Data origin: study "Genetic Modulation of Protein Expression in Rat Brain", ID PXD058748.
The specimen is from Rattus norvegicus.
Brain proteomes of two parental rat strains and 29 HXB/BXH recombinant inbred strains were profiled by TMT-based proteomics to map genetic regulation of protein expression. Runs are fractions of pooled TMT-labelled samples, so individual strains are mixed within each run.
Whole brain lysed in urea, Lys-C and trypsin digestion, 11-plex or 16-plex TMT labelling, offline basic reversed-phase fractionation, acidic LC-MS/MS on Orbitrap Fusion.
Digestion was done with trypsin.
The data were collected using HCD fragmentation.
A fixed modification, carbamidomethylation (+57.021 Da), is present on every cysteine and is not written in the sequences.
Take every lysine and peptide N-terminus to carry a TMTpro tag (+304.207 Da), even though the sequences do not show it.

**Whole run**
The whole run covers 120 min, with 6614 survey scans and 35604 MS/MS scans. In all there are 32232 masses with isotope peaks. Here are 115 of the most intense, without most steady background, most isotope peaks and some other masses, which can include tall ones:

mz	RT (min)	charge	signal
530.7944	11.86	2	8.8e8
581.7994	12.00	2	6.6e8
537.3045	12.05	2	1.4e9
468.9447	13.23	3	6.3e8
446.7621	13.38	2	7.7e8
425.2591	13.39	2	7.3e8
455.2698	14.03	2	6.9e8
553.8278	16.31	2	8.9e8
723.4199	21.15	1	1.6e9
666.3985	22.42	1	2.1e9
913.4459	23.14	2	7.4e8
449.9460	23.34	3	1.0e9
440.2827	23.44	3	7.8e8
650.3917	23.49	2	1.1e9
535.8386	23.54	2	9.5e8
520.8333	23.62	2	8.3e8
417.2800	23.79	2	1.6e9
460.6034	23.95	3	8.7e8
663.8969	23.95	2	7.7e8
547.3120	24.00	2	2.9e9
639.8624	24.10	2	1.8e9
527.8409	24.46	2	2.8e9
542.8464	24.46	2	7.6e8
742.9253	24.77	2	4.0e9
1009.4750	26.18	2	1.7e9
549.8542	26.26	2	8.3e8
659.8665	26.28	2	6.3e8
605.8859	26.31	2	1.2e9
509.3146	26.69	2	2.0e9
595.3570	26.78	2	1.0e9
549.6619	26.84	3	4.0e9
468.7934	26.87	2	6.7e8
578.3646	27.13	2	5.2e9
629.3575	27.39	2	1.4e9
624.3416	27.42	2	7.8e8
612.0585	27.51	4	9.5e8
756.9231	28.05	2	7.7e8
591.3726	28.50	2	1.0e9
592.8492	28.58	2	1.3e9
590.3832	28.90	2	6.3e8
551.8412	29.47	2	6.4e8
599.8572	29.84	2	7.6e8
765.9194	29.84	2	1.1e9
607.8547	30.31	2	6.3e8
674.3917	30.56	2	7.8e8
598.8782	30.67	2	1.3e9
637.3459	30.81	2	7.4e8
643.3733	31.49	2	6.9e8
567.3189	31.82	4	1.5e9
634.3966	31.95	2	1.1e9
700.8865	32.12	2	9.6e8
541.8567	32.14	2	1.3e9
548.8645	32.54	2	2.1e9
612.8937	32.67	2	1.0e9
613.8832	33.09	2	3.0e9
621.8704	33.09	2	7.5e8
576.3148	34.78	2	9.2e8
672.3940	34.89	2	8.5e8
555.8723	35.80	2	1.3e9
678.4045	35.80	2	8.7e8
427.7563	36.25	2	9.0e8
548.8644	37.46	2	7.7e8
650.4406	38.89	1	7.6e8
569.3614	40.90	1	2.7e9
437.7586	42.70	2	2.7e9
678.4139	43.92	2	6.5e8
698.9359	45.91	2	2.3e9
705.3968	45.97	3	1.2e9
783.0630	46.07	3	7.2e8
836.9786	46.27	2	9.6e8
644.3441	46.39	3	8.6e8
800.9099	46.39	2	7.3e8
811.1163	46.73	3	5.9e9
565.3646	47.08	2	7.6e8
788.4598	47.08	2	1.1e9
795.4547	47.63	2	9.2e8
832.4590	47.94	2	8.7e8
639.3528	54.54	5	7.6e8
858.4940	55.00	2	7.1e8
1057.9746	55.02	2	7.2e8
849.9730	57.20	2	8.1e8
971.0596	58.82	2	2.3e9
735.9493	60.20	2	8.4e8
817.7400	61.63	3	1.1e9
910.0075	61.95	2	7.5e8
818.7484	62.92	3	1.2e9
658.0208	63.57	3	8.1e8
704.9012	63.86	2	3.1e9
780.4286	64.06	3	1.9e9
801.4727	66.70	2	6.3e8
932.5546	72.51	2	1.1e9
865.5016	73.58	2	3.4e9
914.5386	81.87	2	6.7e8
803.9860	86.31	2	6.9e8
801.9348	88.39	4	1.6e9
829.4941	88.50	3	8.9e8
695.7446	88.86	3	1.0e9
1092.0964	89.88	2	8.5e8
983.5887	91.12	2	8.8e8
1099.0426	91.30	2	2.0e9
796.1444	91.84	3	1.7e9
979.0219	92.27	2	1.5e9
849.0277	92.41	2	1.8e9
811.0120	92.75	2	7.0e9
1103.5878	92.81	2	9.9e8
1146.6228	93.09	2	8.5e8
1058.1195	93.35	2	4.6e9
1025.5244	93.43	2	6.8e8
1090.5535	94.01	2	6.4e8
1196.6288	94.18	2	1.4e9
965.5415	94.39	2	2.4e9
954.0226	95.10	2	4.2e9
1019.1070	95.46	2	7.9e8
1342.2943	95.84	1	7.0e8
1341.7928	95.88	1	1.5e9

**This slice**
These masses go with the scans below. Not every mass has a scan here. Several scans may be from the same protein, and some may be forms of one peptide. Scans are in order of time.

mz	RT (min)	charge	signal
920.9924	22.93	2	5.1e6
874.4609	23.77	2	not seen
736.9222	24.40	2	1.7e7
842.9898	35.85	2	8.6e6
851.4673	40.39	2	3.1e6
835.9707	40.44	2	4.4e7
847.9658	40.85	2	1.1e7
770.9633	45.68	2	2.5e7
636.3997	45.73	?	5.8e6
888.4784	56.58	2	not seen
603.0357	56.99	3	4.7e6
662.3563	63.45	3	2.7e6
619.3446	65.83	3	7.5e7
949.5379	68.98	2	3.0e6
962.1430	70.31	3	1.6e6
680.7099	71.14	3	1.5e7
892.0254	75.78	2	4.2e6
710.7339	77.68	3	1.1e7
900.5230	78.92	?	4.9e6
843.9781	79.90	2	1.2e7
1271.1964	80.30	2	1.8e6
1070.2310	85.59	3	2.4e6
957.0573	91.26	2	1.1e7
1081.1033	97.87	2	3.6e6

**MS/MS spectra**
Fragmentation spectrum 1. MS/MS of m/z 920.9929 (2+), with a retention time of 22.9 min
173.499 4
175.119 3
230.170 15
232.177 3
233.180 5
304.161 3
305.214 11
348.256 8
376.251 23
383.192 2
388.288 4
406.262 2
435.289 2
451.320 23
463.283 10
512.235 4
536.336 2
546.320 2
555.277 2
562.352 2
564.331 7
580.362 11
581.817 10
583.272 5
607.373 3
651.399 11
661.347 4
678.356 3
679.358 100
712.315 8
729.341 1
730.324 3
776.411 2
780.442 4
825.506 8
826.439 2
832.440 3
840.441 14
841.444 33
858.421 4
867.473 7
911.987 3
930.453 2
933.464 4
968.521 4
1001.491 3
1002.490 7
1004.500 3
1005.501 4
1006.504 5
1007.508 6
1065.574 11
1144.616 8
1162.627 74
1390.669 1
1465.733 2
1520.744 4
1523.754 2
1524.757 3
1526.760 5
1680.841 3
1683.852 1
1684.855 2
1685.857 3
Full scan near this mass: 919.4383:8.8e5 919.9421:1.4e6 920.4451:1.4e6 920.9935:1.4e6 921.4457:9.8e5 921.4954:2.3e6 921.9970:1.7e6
Interpreted peaks: intact tag at 305.214, a1 at 348.256, b1 at 376.251, int(PPTS) at 383.192, a2 at 435.289, y1 at 451.320, b2 at 463.283, int(PPTSE) at 512.235, a3 at 536.336, b3-H2O at 546.320, y2-H2O at 562.352, b3 at 564.331, y2 at 580.362, y8^2 at 581.817, int(PPTSEA) at 583.272, y3 at 651.399, b4-H2O at 661.347, b4 at 679.358, b5 at 776.411, y4 at 780.442, y5 at 867.473, precursor-H2O^2 at 911.987, y6 at 968.521, y7 at 1065.574, y8-H2O at 1144.616, y8 at 1162.627, b11 at 1390.669, y11 at 1465.733
Ranking:
- ASTDPPTSEAEK - very high

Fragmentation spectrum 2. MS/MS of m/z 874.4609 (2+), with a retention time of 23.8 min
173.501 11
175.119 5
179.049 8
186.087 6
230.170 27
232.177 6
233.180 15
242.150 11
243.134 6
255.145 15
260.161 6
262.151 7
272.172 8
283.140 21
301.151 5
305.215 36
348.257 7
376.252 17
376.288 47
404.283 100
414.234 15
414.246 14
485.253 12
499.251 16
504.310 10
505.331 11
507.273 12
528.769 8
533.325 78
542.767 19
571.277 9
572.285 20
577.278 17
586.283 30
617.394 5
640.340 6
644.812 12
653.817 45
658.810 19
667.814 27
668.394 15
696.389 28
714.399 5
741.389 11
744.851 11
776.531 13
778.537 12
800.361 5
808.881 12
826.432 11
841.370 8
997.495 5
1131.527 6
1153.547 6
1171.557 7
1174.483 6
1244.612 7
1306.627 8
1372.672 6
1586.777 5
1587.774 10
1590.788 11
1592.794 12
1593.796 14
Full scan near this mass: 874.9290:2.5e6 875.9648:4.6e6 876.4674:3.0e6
Interpreted peaks: y1 at 175.119, y2-NH3 at 255.145, y2 at 272.172, intact tag at 305.215, a1 at 348.257, b1 at 376.252, y4 at 414.246, b2 at 504.310, b3 at 617.394, y6 at 640.340, y7 at 741.389, y11 at 1131.527, y12 at 1244.612, y13 at 1372.672
Ranking:
- AQLSSSETPEAAPR - high

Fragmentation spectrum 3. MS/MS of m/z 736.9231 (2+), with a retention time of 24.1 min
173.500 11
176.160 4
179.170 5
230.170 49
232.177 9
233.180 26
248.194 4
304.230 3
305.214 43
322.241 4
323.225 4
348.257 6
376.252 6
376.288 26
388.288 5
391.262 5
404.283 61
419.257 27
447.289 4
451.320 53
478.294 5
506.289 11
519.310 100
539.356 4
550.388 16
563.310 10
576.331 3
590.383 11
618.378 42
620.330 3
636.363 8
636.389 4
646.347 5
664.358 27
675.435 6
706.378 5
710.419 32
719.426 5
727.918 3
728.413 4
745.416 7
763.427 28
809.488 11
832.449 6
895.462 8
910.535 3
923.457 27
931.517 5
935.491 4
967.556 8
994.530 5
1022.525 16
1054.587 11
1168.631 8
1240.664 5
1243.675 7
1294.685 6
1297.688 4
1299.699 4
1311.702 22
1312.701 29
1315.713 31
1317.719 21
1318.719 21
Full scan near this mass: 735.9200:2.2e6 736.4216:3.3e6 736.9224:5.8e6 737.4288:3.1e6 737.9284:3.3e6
Interpreted peaks: intact tag at 305.214, a1 at 391.262, b1 at 419.257, y1 at 451.320, a2 at 478.294, b2 at 506.289, y2 at 550.388, b3 at 563.310, a4 at 636.363, b4-H2O at 646.347, b4 at 664.358, y3 at 710.419, precursor-H2O^2 at 727.918, precursor-NH3^2 at 728.413, b5-H2O at 745.416, b5 at 763.427, y4 at 809.488, a6 at 895.462, y5 at 910.535, b6 at 923.457, y6 at 967.556, a7 at 994.530, b7 at 1022.525, y7 at 1054.587
Ranking:
- NSGTVCVK - very high

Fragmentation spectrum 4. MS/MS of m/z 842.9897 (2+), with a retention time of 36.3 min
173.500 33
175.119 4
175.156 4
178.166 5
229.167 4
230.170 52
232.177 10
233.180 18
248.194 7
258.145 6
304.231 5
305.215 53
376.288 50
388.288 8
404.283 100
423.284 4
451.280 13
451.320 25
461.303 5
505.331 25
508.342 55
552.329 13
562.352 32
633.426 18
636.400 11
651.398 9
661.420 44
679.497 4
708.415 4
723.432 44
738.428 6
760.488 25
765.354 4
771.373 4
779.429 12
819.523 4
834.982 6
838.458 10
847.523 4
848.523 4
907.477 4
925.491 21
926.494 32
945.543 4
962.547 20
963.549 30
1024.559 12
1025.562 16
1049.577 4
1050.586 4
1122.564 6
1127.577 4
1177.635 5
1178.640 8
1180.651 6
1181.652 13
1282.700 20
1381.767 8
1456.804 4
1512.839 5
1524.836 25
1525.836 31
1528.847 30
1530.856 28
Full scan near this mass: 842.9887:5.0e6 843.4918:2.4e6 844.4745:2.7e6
Interpreted peaks: int(TGV) at 258.145, intact tag at 305.215, a1 at 376.288, b1 at 404.283, y1 at 451.320, b2 at 505.331, y2 at 508.342, b3 at 562.352, a4 at 633.426, y3 at 636.400, b4 at 661.420, y4 at 723.432, b5 at 760.488, a6 at 819.523, y5 at 838.458, b6 at 847.523, b6 isotope at 848.523, y6-H2O at 907.477, y6 at 925.491, b7 at 962.547, y7 at 1024.559, b8 at 1049.577, b8 isotope at 1050.586, b9 at 1177.635, y9 at 1180.651
Ranking:
- VTGVVSDSQGK - very high

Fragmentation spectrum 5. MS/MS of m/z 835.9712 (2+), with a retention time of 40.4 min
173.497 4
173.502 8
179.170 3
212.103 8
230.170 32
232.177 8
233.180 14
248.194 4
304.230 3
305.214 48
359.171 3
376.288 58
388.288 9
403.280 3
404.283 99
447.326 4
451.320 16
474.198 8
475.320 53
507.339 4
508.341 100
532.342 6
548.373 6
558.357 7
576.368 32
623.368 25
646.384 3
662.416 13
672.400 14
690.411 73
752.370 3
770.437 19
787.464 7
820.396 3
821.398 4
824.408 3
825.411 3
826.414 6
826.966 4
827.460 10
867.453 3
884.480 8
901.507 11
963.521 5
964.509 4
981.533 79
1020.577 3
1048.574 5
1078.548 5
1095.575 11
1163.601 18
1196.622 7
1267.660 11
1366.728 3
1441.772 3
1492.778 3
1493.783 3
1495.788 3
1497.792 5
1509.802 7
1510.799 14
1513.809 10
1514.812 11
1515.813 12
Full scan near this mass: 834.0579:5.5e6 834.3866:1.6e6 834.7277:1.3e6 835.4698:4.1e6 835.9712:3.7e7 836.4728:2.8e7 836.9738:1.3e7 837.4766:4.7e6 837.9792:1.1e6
Interpreted peaks: int(NP) at 212.103, intact tag at 305.214, int(PNF) at 359.171, a1 at 376.288, b1 at 404.283, a2 at 447.326, y1 at 451.320, int(PNFD) at 474.198, b2 at 475.320, y2 at 508.341, a3 at 548.373, b3-H2O at 558.357, b3 at 576.368, y3 at 623.368, a4 at 662.416, b4-H2O at 672.400, b4 at 690.411, y4 at 770.437, b5 at 787.464, precursor-H2O^2 at 826.966, precursor-NH3^2 at 827.460, y5-NH3 at 867.453, y5 at 884.480, b6 at 901.507, y6-H2O at 963.521, y6-NH3 at 964.509, y6 at 981.533, a7 at 1020.577, b7 at 1048.574, y7-NH3 at 1078.548, y7 at 1095.575, b8 at 1163.601, y8 at 1196.622, y9 at 1267.660
Ranking:
- VATNPNFDGK - very high

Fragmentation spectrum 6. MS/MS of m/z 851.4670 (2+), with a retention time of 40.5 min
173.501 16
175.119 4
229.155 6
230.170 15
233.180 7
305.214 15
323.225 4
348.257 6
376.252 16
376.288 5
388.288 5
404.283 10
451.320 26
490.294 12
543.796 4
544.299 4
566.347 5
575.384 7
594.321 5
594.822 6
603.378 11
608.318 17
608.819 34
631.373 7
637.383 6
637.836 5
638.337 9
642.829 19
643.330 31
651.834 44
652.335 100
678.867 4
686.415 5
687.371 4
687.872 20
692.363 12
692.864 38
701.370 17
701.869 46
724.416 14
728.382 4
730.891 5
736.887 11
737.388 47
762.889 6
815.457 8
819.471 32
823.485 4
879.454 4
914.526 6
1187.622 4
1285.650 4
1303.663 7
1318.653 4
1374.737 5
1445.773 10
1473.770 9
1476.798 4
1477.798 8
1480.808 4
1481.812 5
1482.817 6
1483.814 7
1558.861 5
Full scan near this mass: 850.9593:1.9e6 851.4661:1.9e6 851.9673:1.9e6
Interpreted peaks: intact tag at 305.214, a1 at 348.257, b1 at 376.252, y1 at 451.320, b2 at 490.294, y2 at 566.347, a3 at 575.384, b3 at 603.378, y3 at 637.383, b4-CH4SO at 686.415, y4 at 724.416, b5-CH4SO at 815.457, precursor-CH4SO^2 at 819.471, y5 at 823.485, b5 at 879.454, b6-CH4SO at 914.526, b9-CH4SO at 1187.622
Ranking:
- ANLM[Oxidation]EVSADK - high

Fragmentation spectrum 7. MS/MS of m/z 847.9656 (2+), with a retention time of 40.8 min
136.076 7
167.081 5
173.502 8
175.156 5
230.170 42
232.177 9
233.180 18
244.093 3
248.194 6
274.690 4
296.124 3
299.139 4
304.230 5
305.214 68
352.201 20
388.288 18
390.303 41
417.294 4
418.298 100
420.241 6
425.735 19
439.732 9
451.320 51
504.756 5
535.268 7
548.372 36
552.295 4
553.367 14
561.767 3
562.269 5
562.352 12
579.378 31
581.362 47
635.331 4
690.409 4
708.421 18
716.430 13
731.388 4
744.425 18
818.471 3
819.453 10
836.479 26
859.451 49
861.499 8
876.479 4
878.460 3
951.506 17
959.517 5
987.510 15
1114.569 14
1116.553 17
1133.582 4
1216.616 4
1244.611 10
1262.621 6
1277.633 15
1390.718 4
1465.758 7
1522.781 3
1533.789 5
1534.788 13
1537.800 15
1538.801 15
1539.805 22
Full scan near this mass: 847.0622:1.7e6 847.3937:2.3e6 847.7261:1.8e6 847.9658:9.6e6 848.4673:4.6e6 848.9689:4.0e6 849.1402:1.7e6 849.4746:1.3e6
Interpreted peaks: immonium Y at 136.076, int(DQ) at 244.093, intact tag at 305.214, a1 at 390.303, b1 at 418.298, y1 at 451.320, a2 at 553.367, y2-NH3 at 562.352, y2 at 579.378, b2 at 581.362, y3-H2O at 690.409, y3 at 708.421, a3 at 716.430, b3 at 744.425, y4-H2O at 818.471, y4-NH3 at 819.453, y4 at 836.479, b4 at 859.451, y5 at 951.506, a5 at 959.517, b5 at 987.510, y6 at 1114.569, b6 at 1116.553, a7 at 1216.616, b7 at 1244.611, y7 at 1277.633
Ranking:
- LYYDQEQK - very high

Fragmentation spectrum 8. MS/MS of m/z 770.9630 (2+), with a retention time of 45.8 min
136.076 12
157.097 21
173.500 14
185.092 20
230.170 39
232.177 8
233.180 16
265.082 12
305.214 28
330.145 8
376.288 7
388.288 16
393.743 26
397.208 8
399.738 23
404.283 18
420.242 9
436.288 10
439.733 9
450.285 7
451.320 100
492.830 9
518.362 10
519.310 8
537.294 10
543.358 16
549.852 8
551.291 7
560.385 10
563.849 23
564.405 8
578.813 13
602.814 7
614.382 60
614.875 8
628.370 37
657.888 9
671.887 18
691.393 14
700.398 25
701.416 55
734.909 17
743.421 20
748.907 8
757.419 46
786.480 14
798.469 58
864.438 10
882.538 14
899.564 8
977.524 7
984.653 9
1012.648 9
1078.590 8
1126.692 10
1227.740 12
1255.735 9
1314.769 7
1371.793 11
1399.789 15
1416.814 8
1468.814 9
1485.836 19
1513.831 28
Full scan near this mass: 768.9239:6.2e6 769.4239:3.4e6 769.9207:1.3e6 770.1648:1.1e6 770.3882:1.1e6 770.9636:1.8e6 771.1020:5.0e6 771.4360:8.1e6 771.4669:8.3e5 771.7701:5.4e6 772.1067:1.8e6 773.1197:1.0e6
Interpreted peaks: intact tag at 305.214, y1 at 451.320, y2 at 564.405, b6 at 864.438, b7 at 977.524
Ranking:
- NDGTTALLK - moderate
Likely co-fragmented peptide: VRPEIINESGNPSYK (3+, m/z 771.10): b2 at 560.385, y2 at 614.382, y3 at 701.416, b4 at 786.480, y4 at 798.469, b5 at 899.564, b6 at 1012.648, b7 at 1126.692, b8 at 1255.735, b10 at 1399.789, b11 at 1513.831

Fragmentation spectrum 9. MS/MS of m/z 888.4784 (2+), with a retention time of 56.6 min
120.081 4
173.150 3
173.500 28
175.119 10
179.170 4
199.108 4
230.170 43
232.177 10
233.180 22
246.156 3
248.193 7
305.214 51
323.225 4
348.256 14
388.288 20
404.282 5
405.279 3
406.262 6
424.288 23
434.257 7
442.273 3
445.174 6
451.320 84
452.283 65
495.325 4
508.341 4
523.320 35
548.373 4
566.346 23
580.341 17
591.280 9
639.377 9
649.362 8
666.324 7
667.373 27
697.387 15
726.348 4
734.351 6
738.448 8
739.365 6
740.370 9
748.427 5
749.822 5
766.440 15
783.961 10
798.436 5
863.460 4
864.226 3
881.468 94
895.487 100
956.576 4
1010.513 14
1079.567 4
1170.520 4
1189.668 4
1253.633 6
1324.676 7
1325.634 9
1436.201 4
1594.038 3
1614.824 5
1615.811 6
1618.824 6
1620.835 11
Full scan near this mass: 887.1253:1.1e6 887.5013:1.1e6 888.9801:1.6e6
Interpreted peaks: immonium F at 120.081, int(PT) at 199.108, intact tag at 305.214, a1 at 424.288, int(DPTM) at 445.174, y1 at 451.320, b1 at 452.283, a2 at 495.325, b2 at 523.320, y2 at 566.346, b3 at 580.341, a4 at 639.377, b4-H2O at 649.362, b4 at 667.373, y3 at 697.387, a5 at 738.448, b5-H2O at 748.427, b5 at 766.440, y4 at 798.436, b6-H2O at 863.460, b6 at 881.468, y5 at 895.487, y6 at 1010.513, b8 at 1079.567, y9 at 1253.633, y10 at 1324.676, b10 at 1325.634
Ranking:
- FAGSVDPTMDK - very high

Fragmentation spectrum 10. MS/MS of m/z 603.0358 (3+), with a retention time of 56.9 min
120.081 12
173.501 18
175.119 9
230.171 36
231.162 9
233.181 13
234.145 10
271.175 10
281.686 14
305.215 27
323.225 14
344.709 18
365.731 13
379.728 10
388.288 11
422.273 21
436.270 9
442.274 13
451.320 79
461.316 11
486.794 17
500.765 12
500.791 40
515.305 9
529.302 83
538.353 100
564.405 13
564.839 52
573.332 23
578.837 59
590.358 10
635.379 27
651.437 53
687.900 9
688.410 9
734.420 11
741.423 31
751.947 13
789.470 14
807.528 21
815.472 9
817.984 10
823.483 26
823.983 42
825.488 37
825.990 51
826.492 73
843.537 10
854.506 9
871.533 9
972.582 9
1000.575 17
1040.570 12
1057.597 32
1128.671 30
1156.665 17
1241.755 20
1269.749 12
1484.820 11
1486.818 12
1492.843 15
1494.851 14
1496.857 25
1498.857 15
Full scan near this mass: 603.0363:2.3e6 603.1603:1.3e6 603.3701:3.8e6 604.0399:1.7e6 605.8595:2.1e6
Interpreted peaks: b1^2 at 231.162, intact tag at 305.215, b4^2 at 379.728, b5^2 at 436.270, y1 at 451.320, b1 at 461.316, b6^2 at 500.791, b7^2 at 529.302, y2 at 538.353, b2-NH3 at 573.332, b8^2 at 578.837, b2 at 590.358, b9^2 at 635.379, y3 at 651.437, b4-NH3 at 741.423, y5 at 807.528, a5 at 843.537, b5-NH3 at 854.506, b5 at 871.533, a6 at 972.582, b6 at 1000.575, b7-NH3 at 1040.570, b7 at 1057.597, a8 at 1128.671, b8 at 1156.665, a9 at 1241.755, b9 at 1269.749
Ranking:
- REPALEGVLSK - very high

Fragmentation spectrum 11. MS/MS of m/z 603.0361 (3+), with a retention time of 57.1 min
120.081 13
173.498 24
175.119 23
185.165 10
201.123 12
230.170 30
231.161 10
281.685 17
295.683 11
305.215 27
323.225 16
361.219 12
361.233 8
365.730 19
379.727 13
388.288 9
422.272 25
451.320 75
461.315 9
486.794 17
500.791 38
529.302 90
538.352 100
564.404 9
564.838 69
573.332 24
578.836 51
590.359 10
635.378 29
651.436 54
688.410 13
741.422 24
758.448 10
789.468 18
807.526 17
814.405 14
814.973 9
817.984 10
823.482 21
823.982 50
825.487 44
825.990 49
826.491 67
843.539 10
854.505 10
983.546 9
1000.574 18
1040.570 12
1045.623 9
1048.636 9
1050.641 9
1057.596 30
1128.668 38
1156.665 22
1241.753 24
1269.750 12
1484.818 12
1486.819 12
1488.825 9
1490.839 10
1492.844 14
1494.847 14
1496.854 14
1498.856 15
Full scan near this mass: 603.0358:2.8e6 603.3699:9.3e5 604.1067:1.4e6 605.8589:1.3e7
The same precursor as scan 10 and at about the same time. Shared peaks include that scan's b8, b8^2, b9, b9^2, y1, y2, y3 and y5.
Interpreted peaks: int(LS) at 201.123, b1^2 at 231.161, b2^2 at 295.683, intact tag at 305.215, b4^2 at 379.727, y1 at 451.320, b1 at 461.315, b6^2 at 500.791, b7^2 at 529.302, y2 at 538.352, b2-NH3 at 573.332, b8^2 at 578.836, b2 at 590.359, b9^2 at 635.378, y3 at 651.436, b4-NH3 at 741.422, b4 at 758.448, y5 at 807.526, b5-NH3 at 854.505, b6-NH3 at 983.546, b6 at 1000.574, b7-NH3 at 1040.570, b7 at 1057.596, a8 at 1128.668, b8 at 1156.665, a9 at 1241.753, b9 at 1269.750
Ranking:
- REPALEGVLSK - very high

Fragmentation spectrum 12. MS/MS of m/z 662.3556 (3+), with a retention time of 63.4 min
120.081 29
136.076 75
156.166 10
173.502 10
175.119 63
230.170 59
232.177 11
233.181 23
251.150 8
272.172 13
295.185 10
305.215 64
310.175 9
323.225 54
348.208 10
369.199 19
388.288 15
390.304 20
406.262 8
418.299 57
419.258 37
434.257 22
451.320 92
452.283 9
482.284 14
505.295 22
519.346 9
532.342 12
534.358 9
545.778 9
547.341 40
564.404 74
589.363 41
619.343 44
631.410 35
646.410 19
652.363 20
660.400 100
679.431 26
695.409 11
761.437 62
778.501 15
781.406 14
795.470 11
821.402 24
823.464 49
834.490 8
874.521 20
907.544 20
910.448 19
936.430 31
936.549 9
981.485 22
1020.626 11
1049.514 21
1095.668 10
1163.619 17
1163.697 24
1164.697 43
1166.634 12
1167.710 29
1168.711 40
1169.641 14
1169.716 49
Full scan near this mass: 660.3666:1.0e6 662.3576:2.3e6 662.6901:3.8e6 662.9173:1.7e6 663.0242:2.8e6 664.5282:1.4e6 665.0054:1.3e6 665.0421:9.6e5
Interpreted peaks: immonium Y at 136.076, y1 at 175.119, intact tag at 305.215, y5^2 at 310.175, y3 at 369.199, b1 at 419.258, y4 at 482.284, b2 at 532.342, b3 at 589.363, y5 at 619.343, b4 at 660.400, a5 at 795.470, y7 at 821.402, b5 at 823.464, y8 at 936.430, b6 at 936.549, y9 at 1049.514
Ranking:
- NLGAYIIDSDHLGHR - very high

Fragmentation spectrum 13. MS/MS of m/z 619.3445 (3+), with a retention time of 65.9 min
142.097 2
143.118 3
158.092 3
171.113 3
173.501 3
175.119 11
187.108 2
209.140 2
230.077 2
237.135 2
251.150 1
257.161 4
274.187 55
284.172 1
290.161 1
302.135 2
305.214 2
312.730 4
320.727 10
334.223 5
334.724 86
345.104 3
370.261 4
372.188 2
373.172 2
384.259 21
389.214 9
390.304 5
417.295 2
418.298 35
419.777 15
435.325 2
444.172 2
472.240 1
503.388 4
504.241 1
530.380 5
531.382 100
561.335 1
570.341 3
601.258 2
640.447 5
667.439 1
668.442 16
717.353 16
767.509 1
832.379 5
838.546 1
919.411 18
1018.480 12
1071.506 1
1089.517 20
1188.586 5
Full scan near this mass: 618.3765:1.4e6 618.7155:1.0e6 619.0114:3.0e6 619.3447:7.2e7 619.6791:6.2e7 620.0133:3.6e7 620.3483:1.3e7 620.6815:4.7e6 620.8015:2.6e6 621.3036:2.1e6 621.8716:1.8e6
Interpreted peaks: int(VA-CO) at 143.118, y1-NH3 at 158.092, int(VA) at 171.113, y1 at 175.119, int(VS) at 187.108, int(HV-CO) at 209.140, int(ND) at 230.077, int(HV) at 237.135, int(LH) at 251.150, y2-NH3 at 257.161, y2 at 274.187, int(VSD) at 302.135, intact tag at 305.214, b3^2 at 334.724, int(NDD) at 345.104, y3-NH3 at 372.188, int(AVSD) at 373.172, b4^2 at 384.259, y3 at 389.214, a1 at 390.304, b1 at 418.298, b5^2 at 419.777, int(DVND) at 444.172, a2 at 503.388, y4 at 504.241, b2 at 531.382, b8-H2O^2 at 561.335, b8^2 at 570.341, y5-NH3 at 601.258, a3 at 640.447, b3 at 668.442, y6 at 717.353, b4 at 767.509, y7 at 832.379, b5 at 838.546, y8 at 919.411, y9 at 1018.480, y10-H2O at 1071.506, y10 at 1089.517, y11 at 1188.586
Ranking:
- LLHVAVSDVNDDVR - very high

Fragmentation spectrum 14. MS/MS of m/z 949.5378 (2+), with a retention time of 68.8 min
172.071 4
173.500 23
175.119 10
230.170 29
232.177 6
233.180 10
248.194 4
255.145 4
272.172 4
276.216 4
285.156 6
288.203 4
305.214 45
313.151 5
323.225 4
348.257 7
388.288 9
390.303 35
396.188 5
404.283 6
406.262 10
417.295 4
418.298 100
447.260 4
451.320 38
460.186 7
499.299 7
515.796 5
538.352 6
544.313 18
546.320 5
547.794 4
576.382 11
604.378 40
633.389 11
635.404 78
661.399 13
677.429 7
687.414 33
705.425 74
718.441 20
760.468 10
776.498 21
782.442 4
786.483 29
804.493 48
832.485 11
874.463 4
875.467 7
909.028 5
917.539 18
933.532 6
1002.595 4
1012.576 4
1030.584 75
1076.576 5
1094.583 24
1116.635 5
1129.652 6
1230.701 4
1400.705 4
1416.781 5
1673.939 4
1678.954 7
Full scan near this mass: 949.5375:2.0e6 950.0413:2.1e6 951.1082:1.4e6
Interpreted peaks: intact tag at 305.214, int(PTN) at 313.151, a1 at 390.303, b1 at 418.298, y1 at 451.320, int(PTNM[Oxidation]) at 460.186, y7-CH4SO^2 at 515.796, y2 at 538.352, y7^2 at 547.794, a2 at 576.382, b2 at 604.378, y3 at 635.404, a3 at 677.429, b3-H2O at 687.414, b3 at 705.425, y4-CH4SO at 718.441, a4 at 776.498, y4 at 782.442, b4-H2O at 786.483, b4 at 804.493, y5-CH4SO at 832.485, precursor-CH4SO^2 at 917.539, y6-CH4SO at 933.532, b6 at 1002.595, y7-CH4SO at 1030.584, y7-H2O at 1076.576, y7 at 1094.583, b7 at 1116.635, y8-CH4SO at 1129.652, y9-CH4SO at 1230.701, y10-CH4SO at 1416.781
Ranking:
- LWTVPTNM[Oxidation]PSK - very high

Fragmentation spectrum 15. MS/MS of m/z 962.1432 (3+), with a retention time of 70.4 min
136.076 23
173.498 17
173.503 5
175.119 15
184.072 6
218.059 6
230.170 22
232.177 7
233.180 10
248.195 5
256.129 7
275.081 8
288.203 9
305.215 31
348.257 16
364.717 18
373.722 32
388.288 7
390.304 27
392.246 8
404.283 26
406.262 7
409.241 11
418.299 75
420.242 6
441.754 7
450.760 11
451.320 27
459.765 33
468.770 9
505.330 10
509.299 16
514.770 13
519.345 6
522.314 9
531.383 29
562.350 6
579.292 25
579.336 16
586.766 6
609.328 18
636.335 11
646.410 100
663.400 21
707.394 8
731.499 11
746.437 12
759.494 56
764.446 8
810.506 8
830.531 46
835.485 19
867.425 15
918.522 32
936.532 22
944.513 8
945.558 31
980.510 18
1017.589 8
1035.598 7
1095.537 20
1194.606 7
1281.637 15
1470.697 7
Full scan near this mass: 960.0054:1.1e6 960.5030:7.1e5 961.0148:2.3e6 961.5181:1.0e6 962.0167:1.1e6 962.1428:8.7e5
Interpreted peaks: immonium Y at 136.076, y1 at 175.119, int(GCG) at 275.081, y2 at 288.203, intact tag at 305.215, b1 at 404.283, b2 at 505.330, y4 at 522.314, b3 at 562.350, y5 at 579.336, b4 at 663.400, y6 at 707.394, b5-H2O at 746.437, b5 at 764.446, b6 at 835.485, y7 at 867.425, b7-H2O at 918.522, b7 at 936.532, y8 at 980.510, b8-H2O at 1017.589, b8 at 1035.598, y9 at 1095.537, y10 at 1194.606, y11 at 1281.637
Ranking:
- VTGTTATVYGCGMSVDLCQGPHLR - very high

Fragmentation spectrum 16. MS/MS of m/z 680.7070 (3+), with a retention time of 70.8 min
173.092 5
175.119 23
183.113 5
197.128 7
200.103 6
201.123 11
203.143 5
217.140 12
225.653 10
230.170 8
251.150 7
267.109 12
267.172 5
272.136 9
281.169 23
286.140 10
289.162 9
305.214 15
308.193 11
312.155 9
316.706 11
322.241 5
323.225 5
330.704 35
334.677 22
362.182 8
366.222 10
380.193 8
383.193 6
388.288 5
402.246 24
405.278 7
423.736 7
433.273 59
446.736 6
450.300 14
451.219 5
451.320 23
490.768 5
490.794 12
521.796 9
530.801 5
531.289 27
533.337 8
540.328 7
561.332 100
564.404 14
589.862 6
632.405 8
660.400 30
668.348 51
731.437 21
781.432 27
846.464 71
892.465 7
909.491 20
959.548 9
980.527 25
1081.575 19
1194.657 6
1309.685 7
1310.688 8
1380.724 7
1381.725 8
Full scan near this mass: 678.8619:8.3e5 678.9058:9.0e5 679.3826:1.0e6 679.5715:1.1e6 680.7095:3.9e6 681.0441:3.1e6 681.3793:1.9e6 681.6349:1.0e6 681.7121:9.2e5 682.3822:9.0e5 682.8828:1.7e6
Interpreted peaks: int(TA) at 173.092, y1 at 175.119, int(AQ) at 200.103, int(LH) at 251.150, int(HE) at 267.109, y2-NH3 at 272.136, int(VAD) at 286.140, y2 at 289.162, intact tag at 305.214, y5^2 at 334.677, int(LHE-H2O) at 362.182, int(LHE) at 380.193, y3 at 402.246, a1 at 405.278, b1 at 433.273, y7-NH3^2 at 446.736, y8^2 at 490.768, y4 at 531.289, a2 at 533.337, b2 at 561.332, a3 at 632.405, b3 at 660.400, y5 at 668.348, b4 at 731.437, y6 at 781.432, b5 at 846.464, y7-NH3 at 892.465, y7 at 909.491, b6 at 959.548, y8 at 980.527, y9 at 1081.575, y10 at 1194.657, y11 at 1309.685, y11 isotope at 1310.688, y12 at 1380.724, y12 isotope at 1381.725
Ranking:
- QQVADLTAQLHELNR - very high

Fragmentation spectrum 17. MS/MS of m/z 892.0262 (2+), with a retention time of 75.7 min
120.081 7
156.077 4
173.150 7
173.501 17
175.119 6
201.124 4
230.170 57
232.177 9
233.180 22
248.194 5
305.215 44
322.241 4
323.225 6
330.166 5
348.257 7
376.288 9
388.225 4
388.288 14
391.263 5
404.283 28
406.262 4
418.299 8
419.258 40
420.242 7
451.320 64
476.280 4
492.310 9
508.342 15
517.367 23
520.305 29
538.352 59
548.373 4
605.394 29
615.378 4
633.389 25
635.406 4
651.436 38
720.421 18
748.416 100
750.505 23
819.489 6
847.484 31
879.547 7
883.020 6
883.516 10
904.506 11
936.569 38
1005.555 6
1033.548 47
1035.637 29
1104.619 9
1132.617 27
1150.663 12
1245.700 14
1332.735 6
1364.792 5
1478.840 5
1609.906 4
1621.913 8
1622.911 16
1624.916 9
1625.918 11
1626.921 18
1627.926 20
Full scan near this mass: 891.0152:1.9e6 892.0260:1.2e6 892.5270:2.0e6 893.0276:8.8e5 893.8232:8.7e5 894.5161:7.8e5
Interpreted peaks: int(LS) at 201.124, intact tag at 305.215, int(TLD) at 330.166, a1 at 391.263, b1 at 419.258, y1 at 451.320, a2 at 492.310, b2 at 520.305, y2 at 538.352, a3 at 605.394, b3-H2O at 615.378, b3 at 633.389, y3 at 651.436, a4 at 720.421, b4 at 748.416, y4 at 750.505, a5 at 819.489, b5 at 847.484, y5 at 879.547, precursor-H2O^2 at 883.020, precursor-NH3^2 at 883.516, b6 at 904.506, y6 at 936.569, a7 at 1005.555, b7 at 1033.548, y7 at 1035.637, a8 at 1104.619, b8 at 1132.617, y8 at 1150.663, b9 at 1245.700, b10 at 1332.735, y10 at 1364.792
Ranking:
- NTLDVGEVLSK - very high

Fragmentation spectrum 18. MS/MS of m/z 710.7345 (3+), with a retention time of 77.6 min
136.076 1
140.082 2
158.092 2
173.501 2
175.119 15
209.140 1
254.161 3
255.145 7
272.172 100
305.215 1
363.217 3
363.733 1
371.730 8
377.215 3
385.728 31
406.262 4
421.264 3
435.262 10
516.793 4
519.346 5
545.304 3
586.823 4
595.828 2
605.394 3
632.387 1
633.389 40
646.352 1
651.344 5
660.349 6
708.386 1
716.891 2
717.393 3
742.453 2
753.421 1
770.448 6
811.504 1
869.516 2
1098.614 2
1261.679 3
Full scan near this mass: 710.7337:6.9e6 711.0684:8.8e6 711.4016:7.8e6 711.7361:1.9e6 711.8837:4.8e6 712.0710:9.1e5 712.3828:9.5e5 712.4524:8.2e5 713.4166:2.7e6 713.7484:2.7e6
Interpreted peaks: immonium Y at 136.076, y1-NH3 at 158.092, y1 at 175.119, y2-H2O at 254.161, y2-NH3 at 255.145, y2 at 272.172, intact tag at 305.215, b4-NH3^2 at 377.215, b4^2 at 385.728, b1 at 406.262, b5^2 at 435.262, b6^2 at 516.793, b2 at 519.346, b7^2 at 545.304, b8-H2O^2 at 586.823, b8^2 at 595.828, a3 at 605.394, b3 at 633.389, b9-H2O^2 at 651.344, b9^2 at 660.349, b10^2 at 716.891, b10^2 isotope at 717.393, a4 at 742.453, b4-NH3 at 753.421, b4 at 770.448, y7 at 811.504, b5 at 869.516, y10 at 1098.614, y11 at 1261.679
Ranking:
- TLNHVYGTELVVLDPR - very high

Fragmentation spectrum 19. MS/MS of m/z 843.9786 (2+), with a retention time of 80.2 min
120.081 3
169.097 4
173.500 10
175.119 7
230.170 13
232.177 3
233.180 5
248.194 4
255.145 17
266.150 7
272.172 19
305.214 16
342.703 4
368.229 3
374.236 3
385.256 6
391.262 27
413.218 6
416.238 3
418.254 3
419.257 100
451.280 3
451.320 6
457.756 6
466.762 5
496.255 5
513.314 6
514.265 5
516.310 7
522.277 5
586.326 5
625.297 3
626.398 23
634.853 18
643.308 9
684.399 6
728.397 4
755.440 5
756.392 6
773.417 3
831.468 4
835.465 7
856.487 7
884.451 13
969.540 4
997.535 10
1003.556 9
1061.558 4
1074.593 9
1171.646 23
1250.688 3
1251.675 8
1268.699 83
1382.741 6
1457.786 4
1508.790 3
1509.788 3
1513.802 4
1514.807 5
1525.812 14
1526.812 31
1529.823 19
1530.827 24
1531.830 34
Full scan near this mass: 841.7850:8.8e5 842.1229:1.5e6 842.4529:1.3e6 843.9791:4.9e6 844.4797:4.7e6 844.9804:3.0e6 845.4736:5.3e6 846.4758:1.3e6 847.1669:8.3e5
Interpreted peaks: immonium F at 120.081, int(PA) at 169.097, y1 at 175.119, y2-NH3 at 255.145, int(PPA) at 266.150, y2 at 272.172, intact tag at 305.214, y3-NH3 at 368.229, y3 at 385.256, a1 at 391.262, int(PPAF) at 413.218, b1 at 419.257, y4 at 513.314, int(PPAFT) at 514.265, b2 at 516.310, y10^2 at 586.326, y5 at 626.398, y11^2 at 634.853, int(PPAFTE) at 643.308, b4 at 684.399, y6 at 755.440, b5 at 831.468, precursor-NH3^2 at 835.465, y7 at 856.487, y8 at 1003.556, b7 at 1061.558, y9 at 1074.593, y10 at 1171.646, y11-H2O at 1250.688, y11-NH3 at 1251.675, y11 at 1268.699
Ranking:
- NPPAFTELQLPR - very high

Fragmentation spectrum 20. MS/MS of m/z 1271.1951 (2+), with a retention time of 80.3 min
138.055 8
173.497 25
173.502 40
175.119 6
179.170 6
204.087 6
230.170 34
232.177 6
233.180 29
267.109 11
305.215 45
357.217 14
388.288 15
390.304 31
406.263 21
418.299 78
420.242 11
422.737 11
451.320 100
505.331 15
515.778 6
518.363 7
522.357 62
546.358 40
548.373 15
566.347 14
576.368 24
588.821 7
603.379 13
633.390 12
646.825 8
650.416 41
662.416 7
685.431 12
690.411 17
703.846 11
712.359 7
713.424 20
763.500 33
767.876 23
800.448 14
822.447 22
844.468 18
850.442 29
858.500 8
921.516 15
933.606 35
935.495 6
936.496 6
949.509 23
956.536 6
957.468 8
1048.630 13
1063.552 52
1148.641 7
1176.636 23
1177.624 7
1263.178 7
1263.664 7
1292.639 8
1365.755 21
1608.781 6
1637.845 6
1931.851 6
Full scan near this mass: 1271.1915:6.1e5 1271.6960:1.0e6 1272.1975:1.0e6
Interpreted peaks: intact tag at 305.215, a1 at 390.304, b1 at 418.299, y1 at 451.320, y2-NH3 at 505.331, a2 at 518.363, y2 at 522.357, b2 at 546.358, b3 at 603.379, y3-NH3 at 633.390, y3 at 650.416, a4 at 662.416, b4 at 690.411, y4 at 763.500, a5 at 822.447, b5 at 850.442, a6 at 921.516, y6 at 933.606, b6 at 949.509, y7 at 1048.630, b7 at 1063.552, a8 at 1148.641, b8 at 1176.636, b9 at 1263.664, y10 at 1365.755, b12 at 1608.781
Ranking:
- LQGSCVNISTEDGLLQAK - very high

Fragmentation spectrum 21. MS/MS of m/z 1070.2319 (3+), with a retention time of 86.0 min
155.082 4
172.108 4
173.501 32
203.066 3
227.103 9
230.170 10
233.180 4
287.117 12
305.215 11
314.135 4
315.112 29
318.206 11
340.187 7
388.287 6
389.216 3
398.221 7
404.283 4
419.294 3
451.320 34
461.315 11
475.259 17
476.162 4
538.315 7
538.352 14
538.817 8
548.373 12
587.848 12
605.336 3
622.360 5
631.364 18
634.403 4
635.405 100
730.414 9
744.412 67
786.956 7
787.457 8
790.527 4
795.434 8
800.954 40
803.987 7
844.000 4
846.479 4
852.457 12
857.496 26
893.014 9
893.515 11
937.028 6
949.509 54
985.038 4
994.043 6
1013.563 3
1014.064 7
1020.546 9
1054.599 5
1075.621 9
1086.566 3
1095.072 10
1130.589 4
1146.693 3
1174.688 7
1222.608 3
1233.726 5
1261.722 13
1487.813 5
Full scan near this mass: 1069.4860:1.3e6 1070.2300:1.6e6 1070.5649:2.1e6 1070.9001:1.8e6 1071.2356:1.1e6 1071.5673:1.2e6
Interpreted peaks: int(PG) at 155.082, int(SD) at 203.066, int(PE) at 227.103, intact tag at 305.215, int(SPE) at 314.135, int(PGC) at 315.112, y3^2 at 318.206, int(PEL) at 340.187, y4-H2O^2 at 389.216, y4^2 at 398.221, y1 at 451.320, b1 at 461.315, y6^2 at 475.259, b6^2 at 538.315, y2 at 538.352, b6^2 isotope at 538.817, b7^2 at 587.848, b8-H2O^2 at 622.360, b8^2 at 631.364, y3 at 635.405, b10^2 at 744.412, y4 at 795.434, b11^2 at 800.954, y5 at 852.457, b12^2 at 857.496, b13^2 at 893.014, b13^2 isotope at 893.515, y6 at 949.509, b15-H2O^2 at 985.038, b15^2 at 994.043, y7 at 1020.546, b6 at 1075.621, b17-NH3^2 at 1086.566, b17^2 at 1095.072, b18^2 at 1130.589, a7 at 1146.693, b7 at 1174.688, y9 at 1222.608, a8 at 1233.726, b8 at 1261.722, b10 at 1487.813
Ranking:
- RPLFQEVSPELLASDSDAPGCPSK - very high

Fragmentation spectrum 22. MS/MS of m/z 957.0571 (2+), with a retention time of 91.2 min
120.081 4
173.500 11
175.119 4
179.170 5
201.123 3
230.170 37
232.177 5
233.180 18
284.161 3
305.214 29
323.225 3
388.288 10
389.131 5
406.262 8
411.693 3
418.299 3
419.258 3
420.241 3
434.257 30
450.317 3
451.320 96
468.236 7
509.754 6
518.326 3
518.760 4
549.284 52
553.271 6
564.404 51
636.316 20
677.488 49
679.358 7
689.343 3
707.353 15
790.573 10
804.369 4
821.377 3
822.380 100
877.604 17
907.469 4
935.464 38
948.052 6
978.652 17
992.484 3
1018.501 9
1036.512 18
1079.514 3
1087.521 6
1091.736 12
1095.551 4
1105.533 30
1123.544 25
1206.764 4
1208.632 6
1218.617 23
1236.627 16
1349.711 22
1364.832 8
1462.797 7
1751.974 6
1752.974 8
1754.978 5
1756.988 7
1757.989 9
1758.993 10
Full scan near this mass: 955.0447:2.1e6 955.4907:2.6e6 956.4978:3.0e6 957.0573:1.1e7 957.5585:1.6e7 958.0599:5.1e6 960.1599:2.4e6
Interpreted peaks: int(SI) at 201.123, intact tag at 305.214, int(DSAD) at 389.131, a1 at 406.262, b1 at 434.257, y1 at 451.320, b2 at 549.284, y2 at 564.404, b3 at 636.316, y3 at 677.488, a4 at 679.358, b4-H2O at 689.343, b4 at 707.353, y4 at 790.573, b5-H2O at 804.369, b5 at 822.380, y5 at 877.604, a6 at 907.469, b6 at 935.464, precursor-H2O^2 at 948.052, y6 at 978.652, b7-H2O at 1018.501, b7 at 1036.512, y7 at 1091.736, a8 at 1095.551, b8-H2O at 1105.533, b8 at 1123.544, y8 at 1206.764, a9 at 1208.632, b9-H2O at 1218.617, b9 at 1236.627, b10 at 1349.711, y10 at 1364.832, b11 at 1462.797
Ranking:
- EDSADITSILLK - very high

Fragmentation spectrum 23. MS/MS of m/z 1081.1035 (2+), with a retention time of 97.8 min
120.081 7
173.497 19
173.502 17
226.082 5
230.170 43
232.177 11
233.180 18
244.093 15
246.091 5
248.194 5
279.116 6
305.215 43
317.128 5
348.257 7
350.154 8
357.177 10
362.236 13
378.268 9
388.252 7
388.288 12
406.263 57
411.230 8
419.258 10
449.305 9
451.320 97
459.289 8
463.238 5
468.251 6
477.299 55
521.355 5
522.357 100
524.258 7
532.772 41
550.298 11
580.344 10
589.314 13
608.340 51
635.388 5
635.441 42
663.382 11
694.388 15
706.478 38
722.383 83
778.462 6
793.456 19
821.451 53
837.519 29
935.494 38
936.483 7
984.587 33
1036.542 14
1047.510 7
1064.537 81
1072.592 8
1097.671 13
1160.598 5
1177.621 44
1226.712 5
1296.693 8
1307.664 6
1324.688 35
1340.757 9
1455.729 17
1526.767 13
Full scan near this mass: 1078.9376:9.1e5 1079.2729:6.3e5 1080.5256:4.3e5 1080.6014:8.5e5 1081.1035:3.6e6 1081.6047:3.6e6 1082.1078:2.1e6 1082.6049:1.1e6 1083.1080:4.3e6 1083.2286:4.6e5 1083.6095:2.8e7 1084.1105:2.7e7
Interpreted peaks: immonium F at 120.081, int(NE-H2O) at 226.082, int(NE) at 244.093, int(MN) at 246.091, int(FM) at 279.116, intact tag at 305.215, int(AMN) at 317.128, int(FMA) at 350.154, int(NEI) at 357.177, a1 at 378.268, b1 at 406.263, a2 at 449.305, y1 at 451.320, b2-H2O at 459.289, int(IFMA) at 463.238, b2 at 477.299, y2 at 522.357, a3 at 580.344, b3 at 608.340, y3 at 635.441, a4 at 694.388, y4 at 706.478, b4 at 722.383, a5 at 793.456, b5 at 821.451, y5 at 837.519, b6 at 935.494, y6 at 984.587, a7 at 1036.542, b7-NH3 at 1047.510, b7 at 1064.537, precursor-NH3^2 at 1072.592, y7 at 1097.671, b8-NH3 at 1160.598, b8 at 1177.621, y8 at 1226.712, a9 at 1296.693, b9-NH3 at 1307.664, b9 at 1324.688, y9 at 1340.757, b10 at 1455.729, b11 at 1526.767
Ranking:
- TAMNVNEIFMAIAK - very high

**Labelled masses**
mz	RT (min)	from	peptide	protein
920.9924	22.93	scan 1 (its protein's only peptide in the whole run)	ASTDPPTSEAEK	Stox2 (rests on one peptide)
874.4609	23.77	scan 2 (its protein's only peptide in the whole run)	AQLSSSETPEAAPR	Plekho2 (rests on one peptide)
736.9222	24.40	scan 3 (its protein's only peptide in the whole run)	NSGTVCVK	Cpne1 (rests on one peptide)
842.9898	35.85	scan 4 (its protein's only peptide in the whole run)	VTGVVSDSQGK	Osbp2 (rests on one peptide)
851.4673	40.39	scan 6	ANLM[Oxidation]EVSADK	Ssb
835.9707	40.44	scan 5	VATNPNFDGK	Atl1
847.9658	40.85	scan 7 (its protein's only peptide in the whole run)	LYYDQEQK	Ca4 (rests on one peptide)
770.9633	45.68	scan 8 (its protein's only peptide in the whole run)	NDGTTALLK (uncertain)	Ankrd29, if the peptide is right (rests on one peptide)
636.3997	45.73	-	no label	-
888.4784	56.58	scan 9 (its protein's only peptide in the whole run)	FAGSVDPTMDK	Asl (rests on one peptide)
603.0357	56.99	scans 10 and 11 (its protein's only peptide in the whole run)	REPALEGVLSK	Osbpl10 (rests on one peptide)
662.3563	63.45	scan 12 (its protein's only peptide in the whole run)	NLGAYIIDSDHLGHR	Coasy (rests on one peptide)
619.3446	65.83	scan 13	LLHVAVSDVNDDVR	Psmd1
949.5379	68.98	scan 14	LWTVPTNM[Oxidation]PSK	Omg
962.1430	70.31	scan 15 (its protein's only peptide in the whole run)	VTGTTATVYGCGMSVDLCQGPHLR	Tars2 (rests on one peptide)
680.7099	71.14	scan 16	QQVADLTAQLHELNR	Daam1
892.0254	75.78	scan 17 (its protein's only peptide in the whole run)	NTLDVGEVLSK	Agap1 (rests on one peptide)
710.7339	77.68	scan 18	TLNHVYGTELVVLDPR	Magee1
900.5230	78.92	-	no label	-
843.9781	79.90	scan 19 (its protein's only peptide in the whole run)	NPPAFTELQLPR	Pde12 (rests on one peptide)
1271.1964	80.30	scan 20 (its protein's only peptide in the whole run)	LQGSCVNISTEDGLLQAK	Fam185a (rests on one peptide)
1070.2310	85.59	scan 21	RPLFQEVSPELLASDSDAPGCPSK	Magee1
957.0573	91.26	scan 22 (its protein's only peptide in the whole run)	EDSADITSILLK	Hace1 (rests on one peptide)
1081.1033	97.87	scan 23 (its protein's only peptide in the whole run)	TAMNVNEIFMAIAK	Rab5c (rests on one peptide)

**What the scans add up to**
- Scans 18 and 21: 2 peptides of Melanoma-associated antigen E1 (Magee1, A1A5P9). These scans cover residues 687-710 and 769-784 of its 933 residues.